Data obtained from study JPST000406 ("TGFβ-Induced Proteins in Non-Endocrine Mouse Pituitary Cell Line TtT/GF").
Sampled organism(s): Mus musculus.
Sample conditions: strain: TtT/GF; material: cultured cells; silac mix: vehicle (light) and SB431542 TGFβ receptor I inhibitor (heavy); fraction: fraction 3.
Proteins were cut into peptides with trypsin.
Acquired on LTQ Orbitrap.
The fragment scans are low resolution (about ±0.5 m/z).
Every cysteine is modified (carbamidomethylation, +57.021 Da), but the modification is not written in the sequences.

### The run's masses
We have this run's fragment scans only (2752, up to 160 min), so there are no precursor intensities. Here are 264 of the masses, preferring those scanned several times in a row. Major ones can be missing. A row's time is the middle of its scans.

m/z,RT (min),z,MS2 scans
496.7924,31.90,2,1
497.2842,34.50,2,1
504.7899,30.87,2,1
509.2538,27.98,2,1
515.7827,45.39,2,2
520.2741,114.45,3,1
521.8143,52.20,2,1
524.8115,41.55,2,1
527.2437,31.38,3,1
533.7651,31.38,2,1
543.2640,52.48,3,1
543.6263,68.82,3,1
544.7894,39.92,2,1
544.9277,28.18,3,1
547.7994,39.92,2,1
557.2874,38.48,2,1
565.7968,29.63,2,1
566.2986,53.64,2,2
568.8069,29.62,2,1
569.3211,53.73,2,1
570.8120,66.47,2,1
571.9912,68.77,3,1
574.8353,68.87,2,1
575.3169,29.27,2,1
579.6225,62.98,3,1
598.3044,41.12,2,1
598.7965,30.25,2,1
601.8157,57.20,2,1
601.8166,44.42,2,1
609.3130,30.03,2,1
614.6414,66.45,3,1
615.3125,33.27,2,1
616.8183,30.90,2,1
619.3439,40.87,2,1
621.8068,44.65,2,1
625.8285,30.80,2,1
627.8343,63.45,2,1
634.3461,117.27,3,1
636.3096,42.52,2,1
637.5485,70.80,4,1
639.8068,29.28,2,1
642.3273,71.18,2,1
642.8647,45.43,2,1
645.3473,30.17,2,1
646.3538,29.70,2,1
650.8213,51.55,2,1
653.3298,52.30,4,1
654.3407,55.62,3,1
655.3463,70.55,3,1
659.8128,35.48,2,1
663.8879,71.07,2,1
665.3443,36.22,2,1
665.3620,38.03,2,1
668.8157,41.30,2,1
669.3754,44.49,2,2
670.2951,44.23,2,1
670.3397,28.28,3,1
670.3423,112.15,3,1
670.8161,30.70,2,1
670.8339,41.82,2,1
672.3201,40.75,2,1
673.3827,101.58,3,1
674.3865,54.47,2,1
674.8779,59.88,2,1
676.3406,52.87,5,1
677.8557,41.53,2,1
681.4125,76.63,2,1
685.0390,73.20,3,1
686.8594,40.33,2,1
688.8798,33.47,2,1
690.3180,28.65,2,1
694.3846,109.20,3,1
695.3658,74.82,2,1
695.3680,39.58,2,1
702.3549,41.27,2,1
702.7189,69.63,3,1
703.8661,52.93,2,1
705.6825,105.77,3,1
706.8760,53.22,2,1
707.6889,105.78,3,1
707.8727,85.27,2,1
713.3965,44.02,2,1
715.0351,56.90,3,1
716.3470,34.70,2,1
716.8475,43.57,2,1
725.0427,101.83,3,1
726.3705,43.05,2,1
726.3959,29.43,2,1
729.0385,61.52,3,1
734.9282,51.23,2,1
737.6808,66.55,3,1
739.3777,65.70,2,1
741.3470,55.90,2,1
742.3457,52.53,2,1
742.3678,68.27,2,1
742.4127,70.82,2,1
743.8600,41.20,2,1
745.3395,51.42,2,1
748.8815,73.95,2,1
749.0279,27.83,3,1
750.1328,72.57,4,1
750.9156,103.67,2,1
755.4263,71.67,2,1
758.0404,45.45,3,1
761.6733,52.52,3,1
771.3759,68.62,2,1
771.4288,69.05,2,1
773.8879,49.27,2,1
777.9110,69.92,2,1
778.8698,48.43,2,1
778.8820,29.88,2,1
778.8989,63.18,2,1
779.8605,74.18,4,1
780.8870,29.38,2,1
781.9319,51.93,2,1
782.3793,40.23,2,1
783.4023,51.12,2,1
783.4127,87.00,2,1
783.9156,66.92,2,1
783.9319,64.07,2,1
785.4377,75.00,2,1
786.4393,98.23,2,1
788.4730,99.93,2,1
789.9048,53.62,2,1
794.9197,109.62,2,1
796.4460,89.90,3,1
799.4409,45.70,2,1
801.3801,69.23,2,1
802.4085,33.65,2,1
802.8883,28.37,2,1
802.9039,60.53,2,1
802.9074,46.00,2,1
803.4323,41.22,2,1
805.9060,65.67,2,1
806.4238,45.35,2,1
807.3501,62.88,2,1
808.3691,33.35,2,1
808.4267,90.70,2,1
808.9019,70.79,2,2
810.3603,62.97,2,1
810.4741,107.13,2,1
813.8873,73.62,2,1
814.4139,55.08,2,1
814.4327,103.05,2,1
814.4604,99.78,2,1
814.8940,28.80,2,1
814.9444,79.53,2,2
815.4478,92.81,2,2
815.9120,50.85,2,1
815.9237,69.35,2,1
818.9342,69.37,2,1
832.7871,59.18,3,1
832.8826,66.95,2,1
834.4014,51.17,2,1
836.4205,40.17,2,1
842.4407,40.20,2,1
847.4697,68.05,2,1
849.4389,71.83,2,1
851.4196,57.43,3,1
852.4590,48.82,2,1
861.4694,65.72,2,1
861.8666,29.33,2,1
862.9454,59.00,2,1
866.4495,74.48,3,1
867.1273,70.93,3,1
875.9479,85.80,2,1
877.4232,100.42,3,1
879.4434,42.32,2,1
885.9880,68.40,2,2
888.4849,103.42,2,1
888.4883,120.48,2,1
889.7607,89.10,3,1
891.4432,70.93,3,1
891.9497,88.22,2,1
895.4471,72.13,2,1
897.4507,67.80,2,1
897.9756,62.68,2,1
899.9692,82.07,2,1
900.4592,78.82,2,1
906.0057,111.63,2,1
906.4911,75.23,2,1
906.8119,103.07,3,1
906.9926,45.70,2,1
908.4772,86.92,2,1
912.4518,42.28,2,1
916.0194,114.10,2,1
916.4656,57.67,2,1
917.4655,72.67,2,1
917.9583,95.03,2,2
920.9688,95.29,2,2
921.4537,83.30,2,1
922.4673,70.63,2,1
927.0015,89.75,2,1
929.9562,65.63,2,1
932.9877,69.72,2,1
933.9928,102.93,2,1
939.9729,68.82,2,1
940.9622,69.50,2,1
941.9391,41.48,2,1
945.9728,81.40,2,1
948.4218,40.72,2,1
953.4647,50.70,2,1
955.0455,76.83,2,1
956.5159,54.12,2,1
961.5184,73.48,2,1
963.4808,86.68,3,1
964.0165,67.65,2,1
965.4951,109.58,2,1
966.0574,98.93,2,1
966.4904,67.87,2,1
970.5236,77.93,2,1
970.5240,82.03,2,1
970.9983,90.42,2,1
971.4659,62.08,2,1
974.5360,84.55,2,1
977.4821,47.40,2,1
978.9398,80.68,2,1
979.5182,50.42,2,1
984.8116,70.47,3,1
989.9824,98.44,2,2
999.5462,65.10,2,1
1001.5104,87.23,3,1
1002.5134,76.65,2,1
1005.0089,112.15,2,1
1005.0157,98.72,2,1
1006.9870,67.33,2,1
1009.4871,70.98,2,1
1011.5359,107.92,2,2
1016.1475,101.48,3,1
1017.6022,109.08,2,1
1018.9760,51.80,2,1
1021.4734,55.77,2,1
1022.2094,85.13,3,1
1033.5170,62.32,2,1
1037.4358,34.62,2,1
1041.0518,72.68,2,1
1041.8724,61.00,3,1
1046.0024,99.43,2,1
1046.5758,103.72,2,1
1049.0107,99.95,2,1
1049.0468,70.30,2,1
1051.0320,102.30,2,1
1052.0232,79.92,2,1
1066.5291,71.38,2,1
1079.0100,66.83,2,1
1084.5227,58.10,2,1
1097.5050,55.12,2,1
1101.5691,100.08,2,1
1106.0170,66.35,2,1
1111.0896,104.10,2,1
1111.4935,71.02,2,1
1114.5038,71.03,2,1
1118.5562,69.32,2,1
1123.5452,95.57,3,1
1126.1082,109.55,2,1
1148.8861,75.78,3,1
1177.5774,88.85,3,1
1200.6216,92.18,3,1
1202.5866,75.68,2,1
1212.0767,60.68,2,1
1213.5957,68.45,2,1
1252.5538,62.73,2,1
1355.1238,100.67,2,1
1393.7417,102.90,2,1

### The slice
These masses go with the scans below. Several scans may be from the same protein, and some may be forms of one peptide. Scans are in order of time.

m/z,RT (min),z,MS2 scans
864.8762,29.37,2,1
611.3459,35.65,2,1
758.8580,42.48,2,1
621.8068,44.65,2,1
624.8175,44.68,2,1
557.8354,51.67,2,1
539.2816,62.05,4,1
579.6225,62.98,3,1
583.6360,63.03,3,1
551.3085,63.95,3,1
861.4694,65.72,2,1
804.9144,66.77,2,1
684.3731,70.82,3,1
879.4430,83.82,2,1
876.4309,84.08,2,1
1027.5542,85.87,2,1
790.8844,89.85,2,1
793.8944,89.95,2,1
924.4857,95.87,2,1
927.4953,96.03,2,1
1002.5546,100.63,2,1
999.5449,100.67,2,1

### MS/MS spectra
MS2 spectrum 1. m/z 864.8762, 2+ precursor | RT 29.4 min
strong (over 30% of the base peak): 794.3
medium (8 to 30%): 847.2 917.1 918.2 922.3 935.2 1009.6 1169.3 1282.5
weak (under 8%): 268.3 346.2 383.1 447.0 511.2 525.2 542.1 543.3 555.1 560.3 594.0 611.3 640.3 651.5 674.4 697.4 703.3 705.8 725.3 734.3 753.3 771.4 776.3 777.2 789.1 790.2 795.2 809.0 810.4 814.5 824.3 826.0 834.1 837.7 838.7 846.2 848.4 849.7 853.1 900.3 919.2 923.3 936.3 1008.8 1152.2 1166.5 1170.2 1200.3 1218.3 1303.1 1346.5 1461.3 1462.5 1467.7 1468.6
Explained peaks: y7 794.3, b9-H2O 917.1, y11 1169.3, b9 935.2, b8-NH3 847.2, y9 922.3, y10 1009.6, y12 1282.5, b9-H2O+i 918.2, y14^2 734.3, y7+i 795.2, y6 697.4, y14 1467.7, y2 268.3, b14 1461.3, y4 511.2, b5 560.3, b12 1218.3, b8-H2O 846.2, b9+i 936.3, y14-H2O^2 725.3, b7-NH3 790.2, y9+i 923.3, y11+i 1170.2, y14+i 1468.6, b14+i 1462.5
Assignment: TCGQICSGAPGEQDSR(+6.02)
Reliability: 99%

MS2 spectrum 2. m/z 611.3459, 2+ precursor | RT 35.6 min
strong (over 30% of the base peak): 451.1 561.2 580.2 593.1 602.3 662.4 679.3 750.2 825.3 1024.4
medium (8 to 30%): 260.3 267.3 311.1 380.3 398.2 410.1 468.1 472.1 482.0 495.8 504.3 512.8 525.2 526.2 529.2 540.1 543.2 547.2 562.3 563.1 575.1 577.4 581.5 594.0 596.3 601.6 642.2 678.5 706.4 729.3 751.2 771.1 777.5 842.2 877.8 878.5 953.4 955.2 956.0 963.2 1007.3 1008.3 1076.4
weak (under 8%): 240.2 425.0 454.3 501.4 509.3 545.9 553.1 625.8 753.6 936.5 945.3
Explained peaks: p-H2O^2 602.3, y5 580.2, y6 679.3, y7 750.2, y4 451.1, y9 1007.3, b8 842.2, b7 771.1, b6 642.2, b5-H2O 525.2, y9^2 504.3, b9 955.2, y7+i 751.2, y8 878.5, b4 472.1, y3 380.3, b5 543.2, b5-H2O+i 526.2, y9+i 1008.3
Assignment: LTEQAVEAINK(+6.02)
Reliability: 99%

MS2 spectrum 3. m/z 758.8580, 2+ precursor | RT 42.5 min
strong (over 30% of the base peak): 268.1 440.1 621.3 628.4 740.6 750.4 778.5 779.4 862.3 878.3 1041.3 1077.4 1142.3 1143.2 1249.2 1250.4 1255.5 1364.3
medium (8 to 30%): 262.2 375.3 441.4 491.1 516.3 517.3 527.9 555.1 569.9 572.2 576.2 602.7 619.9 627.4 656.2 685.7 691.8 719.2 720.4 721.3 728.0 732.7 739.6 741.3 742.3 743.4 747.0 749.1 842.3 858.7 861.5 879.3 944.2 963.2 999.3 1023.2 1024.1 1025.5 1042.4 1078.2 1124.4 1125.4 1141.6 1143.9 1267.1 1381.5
Explained peaks: y10 1142.3, y9 1041.3, y8 878.3, y7 779.4, y10+i 1143.2, y4 440.1, b9 1077.4, b5-H2O 621.3, y11^2 628.4, y11 1255.5, y2 268.1, b12 1364.3, y9+i 1042.4, b6-NH3 721.3, y5 555.1, y8+i 879.3, y10-H2O 1124.4, b2 262.2, y10-H2O+i 1125.4, b3 375.3
Assignment: FNLTYVSHDGDDK(+6.02)
Reliability: 99%

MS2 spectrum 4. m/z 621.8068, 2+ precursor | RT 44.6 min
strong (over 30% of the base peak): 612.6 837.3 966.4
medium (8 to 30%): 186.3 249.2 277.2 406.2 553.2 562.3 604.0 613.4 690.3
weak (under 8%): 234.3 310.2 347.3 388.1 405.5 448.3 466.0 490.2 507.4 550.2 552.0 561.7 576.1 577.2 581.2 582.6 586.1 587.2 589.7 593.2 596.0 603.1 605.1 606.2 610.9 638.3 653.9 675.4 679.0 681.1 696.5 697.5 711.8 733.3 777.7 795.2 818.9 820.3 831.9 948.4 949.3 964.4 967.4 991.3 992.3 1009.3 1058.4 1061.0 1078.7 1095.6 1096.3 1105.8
Explained peaks: y8 966.4, y7 837.3, p-H2O^2 612.6, b2 277.2, y6 690.3, y5 562.3, a2 249.2, b3 406.2, b4 553.2, b8-H2O 991.3, b8 1009.3, y8-NH3 949.3, b9 1096.3, y8+i 967.4, y4 448.3, b5 681.1, y3 347.3, y9 1095.6, y8-H2O 948.4, y7-NH3 820.3, b6 795.2, b3-H2O 388.1
Assignment: FEEFQNTLSK
Reliability: 99%

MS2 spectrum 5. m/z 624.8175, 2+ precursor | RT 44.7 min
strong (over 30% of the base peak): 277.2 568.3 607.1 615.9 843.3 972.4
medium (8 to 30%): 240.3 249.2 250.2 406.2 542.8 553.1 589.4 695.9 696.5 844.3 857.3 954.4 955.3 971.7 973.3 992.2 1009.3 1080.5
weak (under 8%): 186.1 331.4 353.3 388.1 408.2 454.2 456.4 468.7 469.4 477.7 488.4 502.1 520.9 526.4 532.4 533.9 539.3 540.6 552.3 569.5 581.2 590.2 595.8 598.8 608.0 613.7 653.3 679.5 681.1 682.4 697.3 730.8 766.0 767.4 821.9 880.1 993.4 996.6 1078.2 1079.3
Compared with scan 4, this peptide measures about 6.02 Da heavier. Shared peaks include scan 4's b2, b3, b4 and b8. Shifted by that mass: that scan's y3 to 353.3, y4 to 454.2, y5 to 568.3, y6 to 696.5, y7 to 843.3.
Explained peaks: y8 972.4, p-H2O^2 615.9, y7 843.3, b2 277.2, y5 568.3, y8+i 973.3, a2 249.2, y7+i 844.3, y2 240.3, b3 406.2, y6 696.5, y8-NH3 955.3, y8-H2O 954.4, b4 553.1, b8 1009.3, y3 353.3, y4 454.2, y6+i 697.3, y5+i 569.5, b3-H2O 388.1
Assignment: FEEFQNTLSK(+6.02)
Reliability: 99%

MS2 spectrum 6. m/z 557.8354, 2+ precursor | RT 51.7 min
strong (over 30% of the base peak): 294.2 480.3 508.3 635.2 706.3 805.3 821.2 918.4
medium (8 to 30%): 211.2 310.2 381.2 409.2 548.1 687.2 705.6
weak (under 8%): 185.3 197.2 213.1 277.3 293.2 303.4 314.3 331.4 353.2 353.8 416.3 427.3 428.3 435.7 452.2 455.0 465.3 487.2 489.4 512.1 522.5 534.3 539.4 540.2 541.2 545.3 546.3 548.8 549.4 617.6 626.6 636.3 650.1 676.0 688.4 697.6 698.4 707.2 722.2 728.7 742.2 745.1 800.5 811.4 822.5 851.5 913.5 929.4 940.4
Explained peaks: y6 706.3, b8 821.2, y2 294.2, y5 635.2, y9^2 508.3, y7 805.3, b5 480.3, y8 918.4, a4 381.2, y3 or b4 409.2, b3 310.2, y6+i 707.2, y5+i 636.3
Assignment: VPLVAPEDLR(+6.02)
Reliability: 99%

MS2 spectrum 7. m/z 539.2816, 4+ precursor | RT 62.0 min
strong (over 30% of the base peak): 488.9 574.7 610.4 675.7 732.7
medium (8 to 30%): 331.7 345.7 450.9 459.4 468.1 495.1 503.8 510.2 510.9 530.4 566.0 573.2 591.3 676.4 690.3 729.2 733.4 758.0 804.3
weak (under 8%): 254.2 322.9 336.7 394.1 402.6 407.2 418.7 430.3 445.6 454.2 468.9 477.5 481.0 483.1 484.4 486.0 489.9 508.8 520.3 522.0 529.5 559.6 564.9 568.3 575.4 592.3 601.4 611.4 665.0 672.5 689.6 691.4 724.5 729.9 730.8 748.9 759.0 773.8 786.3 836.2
Explained peaks: y11^2 610.4, y13^2 732.7, y10^2 574.7, y13^3 488.9, y12^2 or y18^3 675.7, y9^2 510.2, b8^2 468.1, b6 690.3, b7 804.3, b5-H2O 573.2, b5 591.3, b9^2 503.8, b6^2 345.7, y12^3 450.9, b4 520.3, b6+i 691.4, b5+i 592.3, y2 254.2
Assignment: ER(+6.02)VEAVNMAEGIIHDTETK(+6.02)
Reliability: 99%

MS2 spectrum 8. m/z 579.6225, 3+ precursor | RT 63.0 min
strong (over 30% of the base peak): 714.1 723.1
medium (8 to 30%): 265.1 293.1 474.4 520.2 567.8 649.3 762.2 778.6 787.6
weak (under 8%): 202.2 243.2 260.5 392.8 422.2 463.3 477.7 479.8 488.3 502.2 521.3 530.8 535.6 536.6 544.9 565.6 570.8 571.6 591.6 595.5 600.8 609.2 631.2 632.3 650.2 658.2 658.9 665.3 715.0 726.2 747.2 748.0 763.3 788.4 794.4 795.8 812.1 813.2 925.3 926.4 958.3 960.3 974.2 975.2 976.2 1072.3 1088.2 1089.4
Explained peaks: y11^2 723.1, y11-H2O^2 or y11-NH3^2 714.1, y4 520.2, y12^2 787.6, y6 762.2, b2 293.1, a2 265.1, y12-H2O^2 or y12-NH3^2 778.6, y4+i 521.3, y7 925.3, y6+i 763.3, y5-H2O 631.2, b7 975.2, b6 812.1, b8^2 544.9, b9^2 609.2, b7^2 488.3, b12^2 795.8, y7+i 926.4, b7+i 976.2, b6+i 813.2, y5-H2O+i 632.3
Assignment: YEEDKFYLEPYLK
Reliability: 99%

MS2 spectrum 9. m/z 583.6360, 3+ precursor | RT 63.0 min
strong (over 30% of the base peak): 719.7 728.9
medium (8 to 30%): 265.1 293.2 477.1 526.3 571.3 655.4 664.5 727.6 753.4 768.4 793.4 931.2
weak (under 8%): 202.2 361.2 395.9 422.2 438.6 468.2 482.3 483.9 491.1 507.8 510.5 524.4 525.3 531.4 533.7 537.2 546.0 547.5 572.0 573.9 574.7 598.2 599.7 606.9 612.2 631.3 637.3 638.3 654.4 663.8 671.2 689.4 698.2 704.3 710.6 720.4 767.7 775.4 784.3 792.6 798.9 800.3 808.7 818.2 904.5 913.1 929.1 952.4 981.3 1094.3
Relative to scan 8, the neutral mass is about 12.04 Da heavier. Recurring here: scan 8's b2. Shifted by that mass, divided by the ion's charge: that scan's y11^2 to 728.9, y12^2 to 793.4.
Explained peaks: y11^2 728.9, y11-H2O^2 719.7, y4 526.3, y12^2 793.4, y5 655.4, b2 293.2, a2 265.1, y6 768.4, y10^2 664.5, y7 931.2, b6 818.2, b7 981.3, b9^2 612.2, y5-H2O 637.3, b5 671.2, y9^2 606.9, b12^2 798.9, b6-H2O 800.3, b4 537.2, y5-H2O+i 638.3
Assignment: YEEDK(+6.02)FYLEPYLK(+6.02)
Reliability: 99%

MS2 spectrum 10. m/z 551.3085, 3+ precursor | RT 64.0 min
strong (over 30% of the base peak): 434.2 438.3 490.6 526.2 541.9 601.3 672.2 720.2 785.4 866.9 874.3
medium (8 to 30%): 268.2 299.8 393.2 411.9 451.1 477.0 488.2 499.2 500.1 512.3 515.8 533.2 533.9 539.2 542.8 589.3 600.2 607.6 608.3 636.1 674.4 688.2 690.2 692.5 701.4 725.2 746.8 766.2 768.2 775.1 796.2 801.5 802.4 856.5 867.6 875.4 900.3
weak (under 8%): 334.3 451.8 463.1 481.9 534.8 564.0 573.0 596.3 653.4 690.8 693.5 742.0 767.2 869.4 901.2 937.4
Explained peaks: b11^2 526.2, y5 601.3, b10^2 490.6, y6 672.2, y7 785.4, y4 438.3, b9^2 434.2, y14^2 720.2, b12^2 607.6, b9 867.6, b7 725.2, y2 268.2, y8 856.5, b8 796.2, b13^2 or b6-H2O 636.1, y10^2 500.1, y7^2 393.2, b10-H2O^2 481.9
Assignment: VINEPTAAALAYGLDK(+6.02)
Reliability: 99%

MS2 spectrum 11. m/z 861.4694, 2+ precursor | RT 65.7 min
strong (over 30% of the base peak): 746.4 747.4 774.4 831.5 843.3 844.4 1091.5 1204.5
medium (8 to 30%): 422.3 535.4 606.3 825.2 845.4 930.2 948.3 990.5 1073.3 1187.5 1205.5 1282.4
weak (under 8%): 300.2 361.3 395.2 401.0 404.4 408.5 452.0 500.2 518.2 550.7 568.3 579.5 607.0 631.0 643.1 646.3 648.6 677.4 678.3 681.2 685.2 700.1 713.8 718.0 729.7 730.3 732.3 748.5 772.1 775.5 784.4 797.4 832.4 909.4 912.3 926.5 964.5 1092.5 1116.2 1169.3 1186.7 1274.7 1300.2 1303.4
Explained peaks: y7 774.4, b8-H2O 843.3, y10 1091.5, b8-H2O+i 844.4, y11 1204.5, b9 948.3, y9 990.5, y3 422.3, b9-H2O 930.2, y4 535.4, y5 606.3, y11+i 1205.5, b12 1187.5, b13-H2O 1282.4, b4-H2O 401.0, b5-H2O 500.2, y7+i 775.5, y11-H2O 1186.7, y13^2 718.0, y10+i 1092.5, b7 732.3, y6 677.4
Assignment: EASMVITESPAALQLR(+6.02)
Reliability: 99%

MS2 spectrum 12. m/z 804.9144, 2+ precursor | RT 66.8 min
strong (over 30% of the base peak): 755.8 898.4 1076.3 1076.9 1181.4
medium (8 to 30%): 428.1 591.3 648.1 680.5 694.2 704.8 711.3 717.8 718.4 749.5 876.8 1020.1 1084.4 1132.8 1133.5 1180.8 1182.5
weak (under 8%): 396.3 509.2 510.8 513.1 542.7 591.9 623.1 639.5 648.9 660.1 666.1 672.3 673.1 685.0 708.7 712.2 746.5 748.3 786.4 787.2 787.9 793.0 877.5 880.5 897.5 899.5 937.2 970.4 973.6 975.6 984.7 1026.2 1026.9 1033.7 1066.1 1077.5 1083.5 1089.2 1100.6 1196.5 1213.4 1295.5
Explained peaks: y9 1181.4, y7 898.4, y10^2 648.1, b6-NH3 694.2, b6 711.3, y9^2 591.3, y9+i 1182.5, b4 428.1, y11^2 704.8, y8 1084.4, y4 509.2, y8^2 542.7, y7+i 899.5, y10 1295.5, y5 672.3, b9-NH3 1083.5, y3 396.3, b6+i 712.2, b10-NH3 1196.5, b8 937.2, b10 1213.4, y5+i 673.1
Assignment: AELNPWPEYINTR(+6.02)
Reliability: 99%

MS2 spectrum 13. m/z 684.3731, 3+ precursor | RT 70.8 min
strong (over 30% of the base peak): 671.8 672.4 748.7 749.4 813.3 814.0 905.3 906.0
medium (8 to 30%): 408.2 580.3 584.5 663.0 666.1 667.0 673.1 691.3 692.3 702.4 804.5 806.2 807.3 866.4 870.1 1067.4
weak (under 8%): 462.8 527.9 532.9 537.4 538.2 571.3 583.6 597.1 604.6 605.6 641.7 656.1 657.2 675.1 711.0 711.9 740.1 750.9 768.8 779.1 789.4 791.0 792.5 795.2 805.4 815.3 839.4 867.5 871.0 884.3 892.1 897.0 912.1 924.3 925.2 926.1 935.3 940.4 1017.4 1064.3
Explained peaks: b12-H2O^2 671.8, y13^2 813.3, y12^2 748.7, y15^2 905.3, y14^2 870.1, y5 691.3, y9^2 584.5, b4-H2O 408.2, y13-H2O^2 804.5, y6 806.2, b8-H2O 866.4, y5+i 692.3, y7 940.4, b8-H2O+i 867.5, y8^2 527.9
Assignment: QLALETIDINK(+6.02)DPYFMK(+6.02)
Reliability: 99%

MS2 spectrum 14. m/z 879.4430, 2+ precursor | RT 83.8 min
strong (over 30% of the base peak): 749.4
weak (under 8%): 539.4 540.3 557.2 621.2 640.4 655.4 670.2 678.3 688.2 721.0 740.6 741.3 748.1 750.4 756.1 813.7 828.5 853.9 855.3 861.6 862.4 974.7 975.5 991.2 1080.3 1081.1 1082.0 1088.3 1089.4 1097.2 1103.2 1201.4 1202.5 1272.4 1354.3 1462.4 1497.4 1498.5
Explained peaks: y14^2 749.4, y9 1088.3, y4 540.3, y11 1272.4, y14 1497.4, y9+i 1089.4, y14+i 1498.5
Assignment: FIPGAALNSMTDMLDR(+6.02)
Reliability: 99%

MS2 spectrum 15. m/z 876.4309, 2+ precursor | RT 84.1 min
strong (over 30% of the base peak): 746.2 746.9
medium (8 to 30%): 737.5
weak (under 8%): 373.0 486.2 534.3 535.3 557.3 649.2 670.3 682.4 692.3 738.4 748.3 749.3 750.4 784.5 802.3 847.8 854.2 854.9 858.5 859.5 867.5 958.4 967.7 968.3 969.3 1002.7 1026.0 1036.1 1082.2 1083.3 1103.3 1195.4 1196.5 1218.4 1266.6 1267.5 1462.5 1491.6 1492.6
Relative to scan 14, this peptide measures about 6.02 Da lighter. Moved by the same mass, divided by the ion's charge: scan 14's y9 to 1082.2, y11 to 1266.6, y14 to 1491.6, y14^2 to 746.2.
Explained peaks: y14^2 746.2, y14-H2O^2 737.5, y9 1082.2, y10 1195.4, y14 1491.6, b7 670.3, y5 649.2, b9-NH3 854.2, y11 1266.6, y9+i 1083.3, b14 1462.5, y8 968.3, y14+i 1492.6, y8+i 969.3, y11+i 1267.5, y10+i 1196.5
Assignment: FIPGAALNSMTDMLDR
Reliability: 99%

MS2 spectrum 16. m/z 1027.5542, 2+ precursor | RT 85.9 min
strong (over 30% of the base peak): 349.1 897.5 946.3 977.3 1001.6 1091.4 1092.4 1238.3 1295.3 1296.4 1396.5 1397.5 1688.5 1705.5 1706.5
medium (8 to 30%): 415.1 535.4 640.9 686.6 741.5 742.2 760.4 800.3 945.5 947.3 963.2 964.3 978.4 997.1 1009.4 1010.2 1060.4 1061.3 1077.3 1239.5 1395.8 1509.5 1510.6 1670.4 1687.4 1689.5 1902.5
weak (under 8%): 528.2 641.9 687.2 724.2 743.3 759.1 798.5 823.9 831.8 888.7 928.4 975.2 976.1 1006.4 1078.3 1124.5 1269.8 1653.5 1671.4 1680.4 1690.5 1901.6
Explained peaks: y9 977.3, y10 1091.4, y12 1295.3, y13 1396.5, b16+i 1706.5, y3 349.1, y17^2 897.5, b16 1705.5, b9-NH3 946.3, y12+i 1296.4, y10+i 1092.4, y13+i 1397.5, y11 1238.3, y9+i 978.4, b10-NH3 1060.4, b7-NH3 742.2, b9-NH3+i 947.3, b10 1077.3, b9 963.2, y14+i 1510.6, y14 1509.5, y11+i 1239.5, b9+i 964.3, b10-NH3+i 1061.3, b7 759.1, b7-NH3+i 743.3, b5-NH3 528.2, b10+i 1078.3, y16-H2O^2 831.8
Assignment: FLLGNLTGFNPETDSVPVK(+6.02)
Reliability: 99%

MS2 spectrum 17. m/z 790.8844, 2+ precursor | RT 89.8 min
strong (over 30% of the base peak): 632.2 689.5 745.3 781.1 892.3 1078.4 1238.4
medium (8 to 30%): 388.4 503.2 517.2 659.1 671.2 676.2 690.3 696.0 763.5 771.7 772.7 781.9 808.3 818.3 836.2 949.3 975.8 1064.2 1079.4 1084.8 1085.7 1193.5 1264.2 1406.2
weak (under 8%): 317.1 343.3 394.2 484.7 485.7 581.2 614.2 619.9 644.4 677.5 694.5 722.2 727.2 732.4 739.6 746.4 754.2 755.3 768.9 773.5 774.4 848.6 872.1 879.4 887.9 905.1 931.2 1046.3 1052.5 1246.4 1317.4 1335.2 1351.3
Explained peaks: y9 1078.4, y8 892.3, y10 1238.4, y6 632.2, y7 745.3, b6 689.5, b6+i 690.3, y11^2 676.2, b7-H2O 818.3, b9 1064.2, b6-H2O 671.2, y5 517.2, y4 388.4, b11 1264.2, y9+i 1079.4, b7 836.2, b8 949.3, b5 503.2, b10 1193.5, a7 808.3, b8-H2O 931.2, y3 317.1, b9-H2O 1046.3, b12-H2O 1317.4, b11-H2O 1246.4, b4 343.3, y7-H2O 727.2, y7+i 746.4, y6-H2O 614.2, y10^2 619.9
Assignment: TGALCWFLDEAAAR
Reliability: 99%

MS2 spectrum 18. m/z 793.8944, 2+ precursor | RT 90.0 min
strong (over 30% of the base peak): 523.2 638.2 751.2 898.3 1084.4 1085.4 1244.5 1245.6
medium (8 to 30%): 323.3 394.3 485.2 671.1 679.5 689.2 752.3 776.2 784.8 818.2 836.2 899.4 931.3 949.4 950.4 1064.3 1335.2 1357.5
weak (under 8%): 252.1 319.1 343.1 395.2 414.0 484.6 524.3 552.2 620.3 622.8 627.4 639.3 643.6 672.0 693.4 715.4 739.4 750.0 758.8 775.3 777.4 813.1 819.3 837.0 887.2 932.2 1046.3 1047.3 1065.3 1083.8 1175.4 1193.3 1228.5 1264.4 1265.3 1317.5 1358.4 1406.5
Relative to scan 17, the neutral mass is about 6.02 Da heavier. Recurring here: scan 17's b4, b6, b7, b8, b9, b10 and b11. Moved by the same mass: scan 17's y3 to 323.3, y4 to 394.3, y5 to 523.2, y6 to 638.2, y7 to 751.2.
Explained peaks: y8 898.3, y9 1084.4, y7 751.2, y10 1244.5, y6 638.2, y9+i 1085.4, y10+i 1245.6, y5 523.2, y8+i 899.4, b6-H2O 671.1, b9 1064.3, y3 323.3, b8-H2O 931.3, b7 836.2, y4 394.3, b7-H2O 818.2, b6 689.2, b8 949.4, y11^2 679.5, y7+i 752.3, b8+i 950.4, b5-H2O 485.2, y11 1357.5, p-H2O^2 784.8, b9+i 1065.3, b10-H2O 1175.4, y2 252.1, b7-H2O+i 819.3, y10^2 622.8, b10 1193.3, b11 1264.4, y11+i 1358.4, b12-H2O 1317.5, b4 343.1, b6-H2O+i 672.0, b13 1406.5, b9-H2O 1046.3, y5+i 524.3, y6-H2O 620.3, b8-H2O+i 932.2, y4+i 395.2, y6+i 639.3, b9-H2O+i 1047.3
Assignment: TGALCWFLDEAAAR(+6.02)
Reliability: 99%

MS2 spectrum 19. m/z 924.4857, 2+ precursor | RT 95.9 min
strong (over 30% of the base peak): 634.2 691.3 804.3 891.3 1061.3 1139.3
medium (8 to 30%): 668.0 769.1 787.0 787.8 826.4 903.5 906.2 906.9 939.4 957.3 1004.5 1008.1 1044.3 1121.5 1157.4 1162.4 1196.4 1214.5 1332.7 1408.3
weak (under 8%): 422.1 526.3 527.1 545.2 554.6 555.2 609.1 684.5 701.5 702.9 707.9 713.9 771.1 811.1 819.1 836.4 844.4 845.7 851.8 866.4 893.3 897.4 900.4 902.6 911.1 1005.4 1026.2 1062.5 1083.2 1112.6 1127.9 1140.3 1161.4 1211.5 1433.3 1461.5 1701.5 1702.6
Explained peaks: y6 691.3, y8 891.3, b11-H2O 1139.3, y7 804.3, y5 634.2, y10 1061.3, y11 1162.4, b12 1214.5, b9-H2O 939.4, b9 957.3, y13 1332.7, b6-H2O 668.0, b8-H2O 826.4, y9 1004.5, b10 1044.3, b11 1157.4, b7-H2O 769.1, b7 787.0, b12-H2O 1196.4, y15^2 787.8, b10-H2O 1026.2, y10+i 1062.5, y3 422.1, y14 1461.5, a5 545.2, b11-H2O+i 1140.3, b5-H2O 555.2, y9+i 1005.4, b8 844.4
Assignment: SWIEGLTGLSIGPDFQK
Reliability: 99%

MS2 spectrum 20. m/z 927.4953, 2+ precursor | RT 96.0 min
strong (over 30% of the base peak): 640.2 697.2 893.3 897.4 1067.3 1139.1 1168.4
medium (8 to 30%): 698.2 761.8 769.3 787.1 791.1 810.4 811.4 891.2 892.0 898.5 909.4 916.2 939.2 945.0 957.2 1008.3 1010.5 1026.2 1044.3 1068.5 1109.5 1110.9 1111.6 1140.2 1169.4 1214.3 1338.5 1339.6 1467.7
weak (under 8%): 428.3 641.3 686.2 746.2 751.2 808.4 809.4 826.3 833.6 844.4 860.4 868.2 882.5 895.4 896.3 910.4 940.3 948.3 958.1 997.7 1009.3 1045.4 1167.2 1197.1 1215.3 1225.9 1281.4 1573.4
Compared with scan 19, this peptide measures about 6.02 Da heavier. Shared peaks include scan 19's b7, b8, b9, b10 and b12. Shifted by that mass: that scan's y5 to 640.2, y6 to 697.2, y7 to 810.4, y8 to 897.4, y9 to 1010.5.
Explained peaks: y6 697.2, y8 897.4, y5 640.2, y11 1168.4, y10 1067.3, y7 810.4, y6+i 698.2, b9 957.2, b12 1214.3, b10 1044.3, y11+i 1169.4, b9-H2O 939.2, b7-H2O 769.3, y10+i 1068.5, y8+i 898.5, b7 787.1, b10-H2O 1026.2, y9 1010.5, y7+i 811.4, y13 1338.5, y15^2 791.1, y14 1467.7, y13+i 1339.6, b12+i 1215.3, b8-H2O 826.3, b9-H2O+i 940.3, b9+i 958.1, b10+i 1045.4, b6 686.2, y12 1281.4, b8 844.4
Assignment: SWIEGLTGLSIGPDFQK(+6.02)
Reliability: 99%

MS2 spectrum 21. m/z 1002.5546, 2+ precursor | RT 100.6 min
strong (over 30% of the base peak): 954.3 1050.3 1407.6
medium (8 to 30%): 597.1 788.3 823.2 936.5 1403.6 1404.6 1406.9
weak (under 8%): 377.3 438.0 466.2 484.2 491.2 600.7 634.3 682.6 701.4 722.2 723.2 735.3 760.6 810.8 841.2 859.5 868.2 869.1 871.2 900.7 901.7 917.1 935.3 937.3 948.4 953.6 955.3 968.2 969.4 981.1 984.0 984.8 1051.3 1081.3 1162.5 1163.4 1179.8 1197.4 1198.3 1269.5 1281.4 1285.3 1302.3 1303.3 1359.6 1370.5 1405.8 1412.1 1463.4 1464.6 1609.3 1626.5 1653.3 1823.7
Explained peaks: y13 1407.6, y10 1050.3, b9 954.3, b6 597.1, b9-H2O 936.5, b8-H2O 823.2, y6 634.3, b8 841.2, y7 735.3, y11 1163.4, b5-H2O 466.2, y9-H2O 935.3, b5 484.2, b12 1269.5, b13 1370.5, b18 1823.7, b9-H2O+i 937.3, b9+i 955.3
Assignment: LAADLLPFIPSMTPGEVAR(+6.02)
Reliability: 90%

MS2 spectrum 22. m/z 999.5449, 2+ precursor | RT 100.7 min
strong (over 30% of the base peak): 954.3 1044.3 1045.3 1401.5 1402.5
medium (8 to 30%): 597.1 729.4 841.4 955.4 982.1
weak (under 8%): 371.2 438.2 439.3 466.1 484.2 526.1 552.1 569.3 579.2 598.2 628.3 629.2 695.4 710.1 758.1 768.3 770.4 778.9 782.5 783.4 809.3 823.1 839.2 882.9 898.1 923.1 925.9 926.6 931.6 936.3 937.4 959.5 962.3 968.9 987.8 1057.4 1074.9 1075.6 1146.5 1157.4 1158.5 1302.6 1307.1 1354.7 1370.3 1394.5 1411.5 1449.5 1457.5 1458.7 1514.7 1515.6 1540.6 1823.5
Compared with scan 21, this peptide measures about 6.02 Da lighter. The peaks in common include scan 21's b5, b6, b8 and b9. Moved by the same mass: that scan's y6 to 628.3, y7 to 729.4, y10 to 1044.3, y11 to 1157.4, y13 to 1401.5.
Explained peaks: y13 1401.5, y10 1044.3, y13+i 1402.5, b9 954.3, y10+i 1045.3, b6 597.1, b9+i 955.4, b8 841.4, y7 729.4, y14 1514.7, y6 628.3, y11 1157.4, b5-H2O 466.1, b5 484.2, a6 569.3, b6+i 598.2, b9-H2O 936.3, y14+i 1515.6, b4 371.2, b14-H2O 1449.5, y6+i 629.2, y11+i 1158.5, b9-H2O+i 937.4
Assignment: LAADLLPFIPSMTPGEVAR
Reliability: 90%

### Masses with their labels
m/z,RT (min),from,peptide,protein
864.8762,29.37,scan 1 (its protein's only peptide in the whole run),TCGQICSGAPGEQDSR(+6.02),Emilin1 (rests on one peptide)
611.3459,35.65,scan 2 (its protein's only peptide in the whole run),LTEQAVEAINK(+6.02),Cpped1 (rests on one peptide)
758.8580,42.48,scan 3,FNLTYVSHDGDDK(+6.02),Tars1
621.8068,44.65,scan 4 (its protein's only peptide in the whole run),FEEFQNTLSK,Txlna (rests on one peptide)
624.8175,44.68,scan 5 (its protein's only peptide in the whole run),FEEFQNTLSK(+6.02),Txlna (rests on one peptide)
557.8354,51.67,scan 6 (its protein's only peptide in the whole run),VPLVAPEDLR(+6.02),Prmt5 (rests on one peptide)
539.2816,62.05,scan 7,ER(+6.02)VEAVNMAEGIIHDTETK(+6.02),Hspa9
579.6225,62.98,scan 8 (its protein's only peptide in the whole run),YEEDKFYLEPYLK,Uqcrb (rests on one peptide)
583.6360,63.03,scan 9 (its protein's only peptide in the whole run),YEEDK(+6.02)FYLEPYLK(+6.02),Uqcrb (rests on one peptide)
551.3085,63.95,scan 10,VINEPTAAALAYGLDK(+6.02),Hspa9
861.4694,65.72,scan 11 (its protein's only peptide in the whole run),EASMVITESPAALQLR(+6.02),Stom (rests on one peptide)
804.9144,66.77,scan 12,AELNPWPEYINTR(+6.02),Tars1
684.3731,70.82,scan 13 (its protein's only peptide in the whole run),QLALETIDINK(+6.02)DPYFMK(+6.02),Sf3a2 (rests on one peptide)
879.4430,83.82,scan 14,FIPGAALNSMTDMLDR(+6.02),Iars2
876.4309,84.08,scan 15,FIPGAALNSMTDMLDR,Iars2
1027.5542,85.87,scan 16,FLLGNLTGFNPETDSVPVK(+6.02),Iars2
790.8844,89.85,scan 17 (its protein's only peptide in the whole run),TGALCWFLDEAAAR,Pgls (rests on one peptide)
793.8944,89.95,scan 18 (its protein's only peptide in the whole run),TGALCWFLDEAAAR(+6.02),Pgls (rests on one peptide)
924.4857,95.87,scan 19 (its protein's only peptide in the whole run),SWIEGLTGLSIGPDFQK,Cnn2 (rests on one peptide)
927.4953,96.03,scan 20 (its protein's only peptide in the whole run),SWIEGLTGLSIGPDFQK(+6.02),Cnn2 (rests on one peptide)
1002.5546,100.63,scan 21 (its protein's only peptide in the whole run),LAADLLPFIPSMTPGEVAR(+6.02),Tbrg4 (rests on one peptide)
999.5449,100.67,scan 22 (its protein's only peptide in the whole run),LAADLLPFIPSMTPGEVAR,Tbrg4 (rests on one peptide)

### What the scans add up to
- Scans 3 and 12: 2 peptides of Threonine--tRNA ligase 1, cytoplasmic (Tars1, Q9D0R2). These scans cover residues 44-56 and 570-582 of its 722 residues.
- Scans 7 and 10: 2 peptides of Stress-70 protein, mitochondrial (Hspa9, P38647). These scans cover residues 219-234 and 577-595 of its 679 residues.
- Scans 14, 15 and 16: 2 peptides of Isoleucine--tRNA ligase, mitochondrial (Iars2, Q8BIJ6). These scans cover residues 501-516 and 732-750 of its 1012 residues.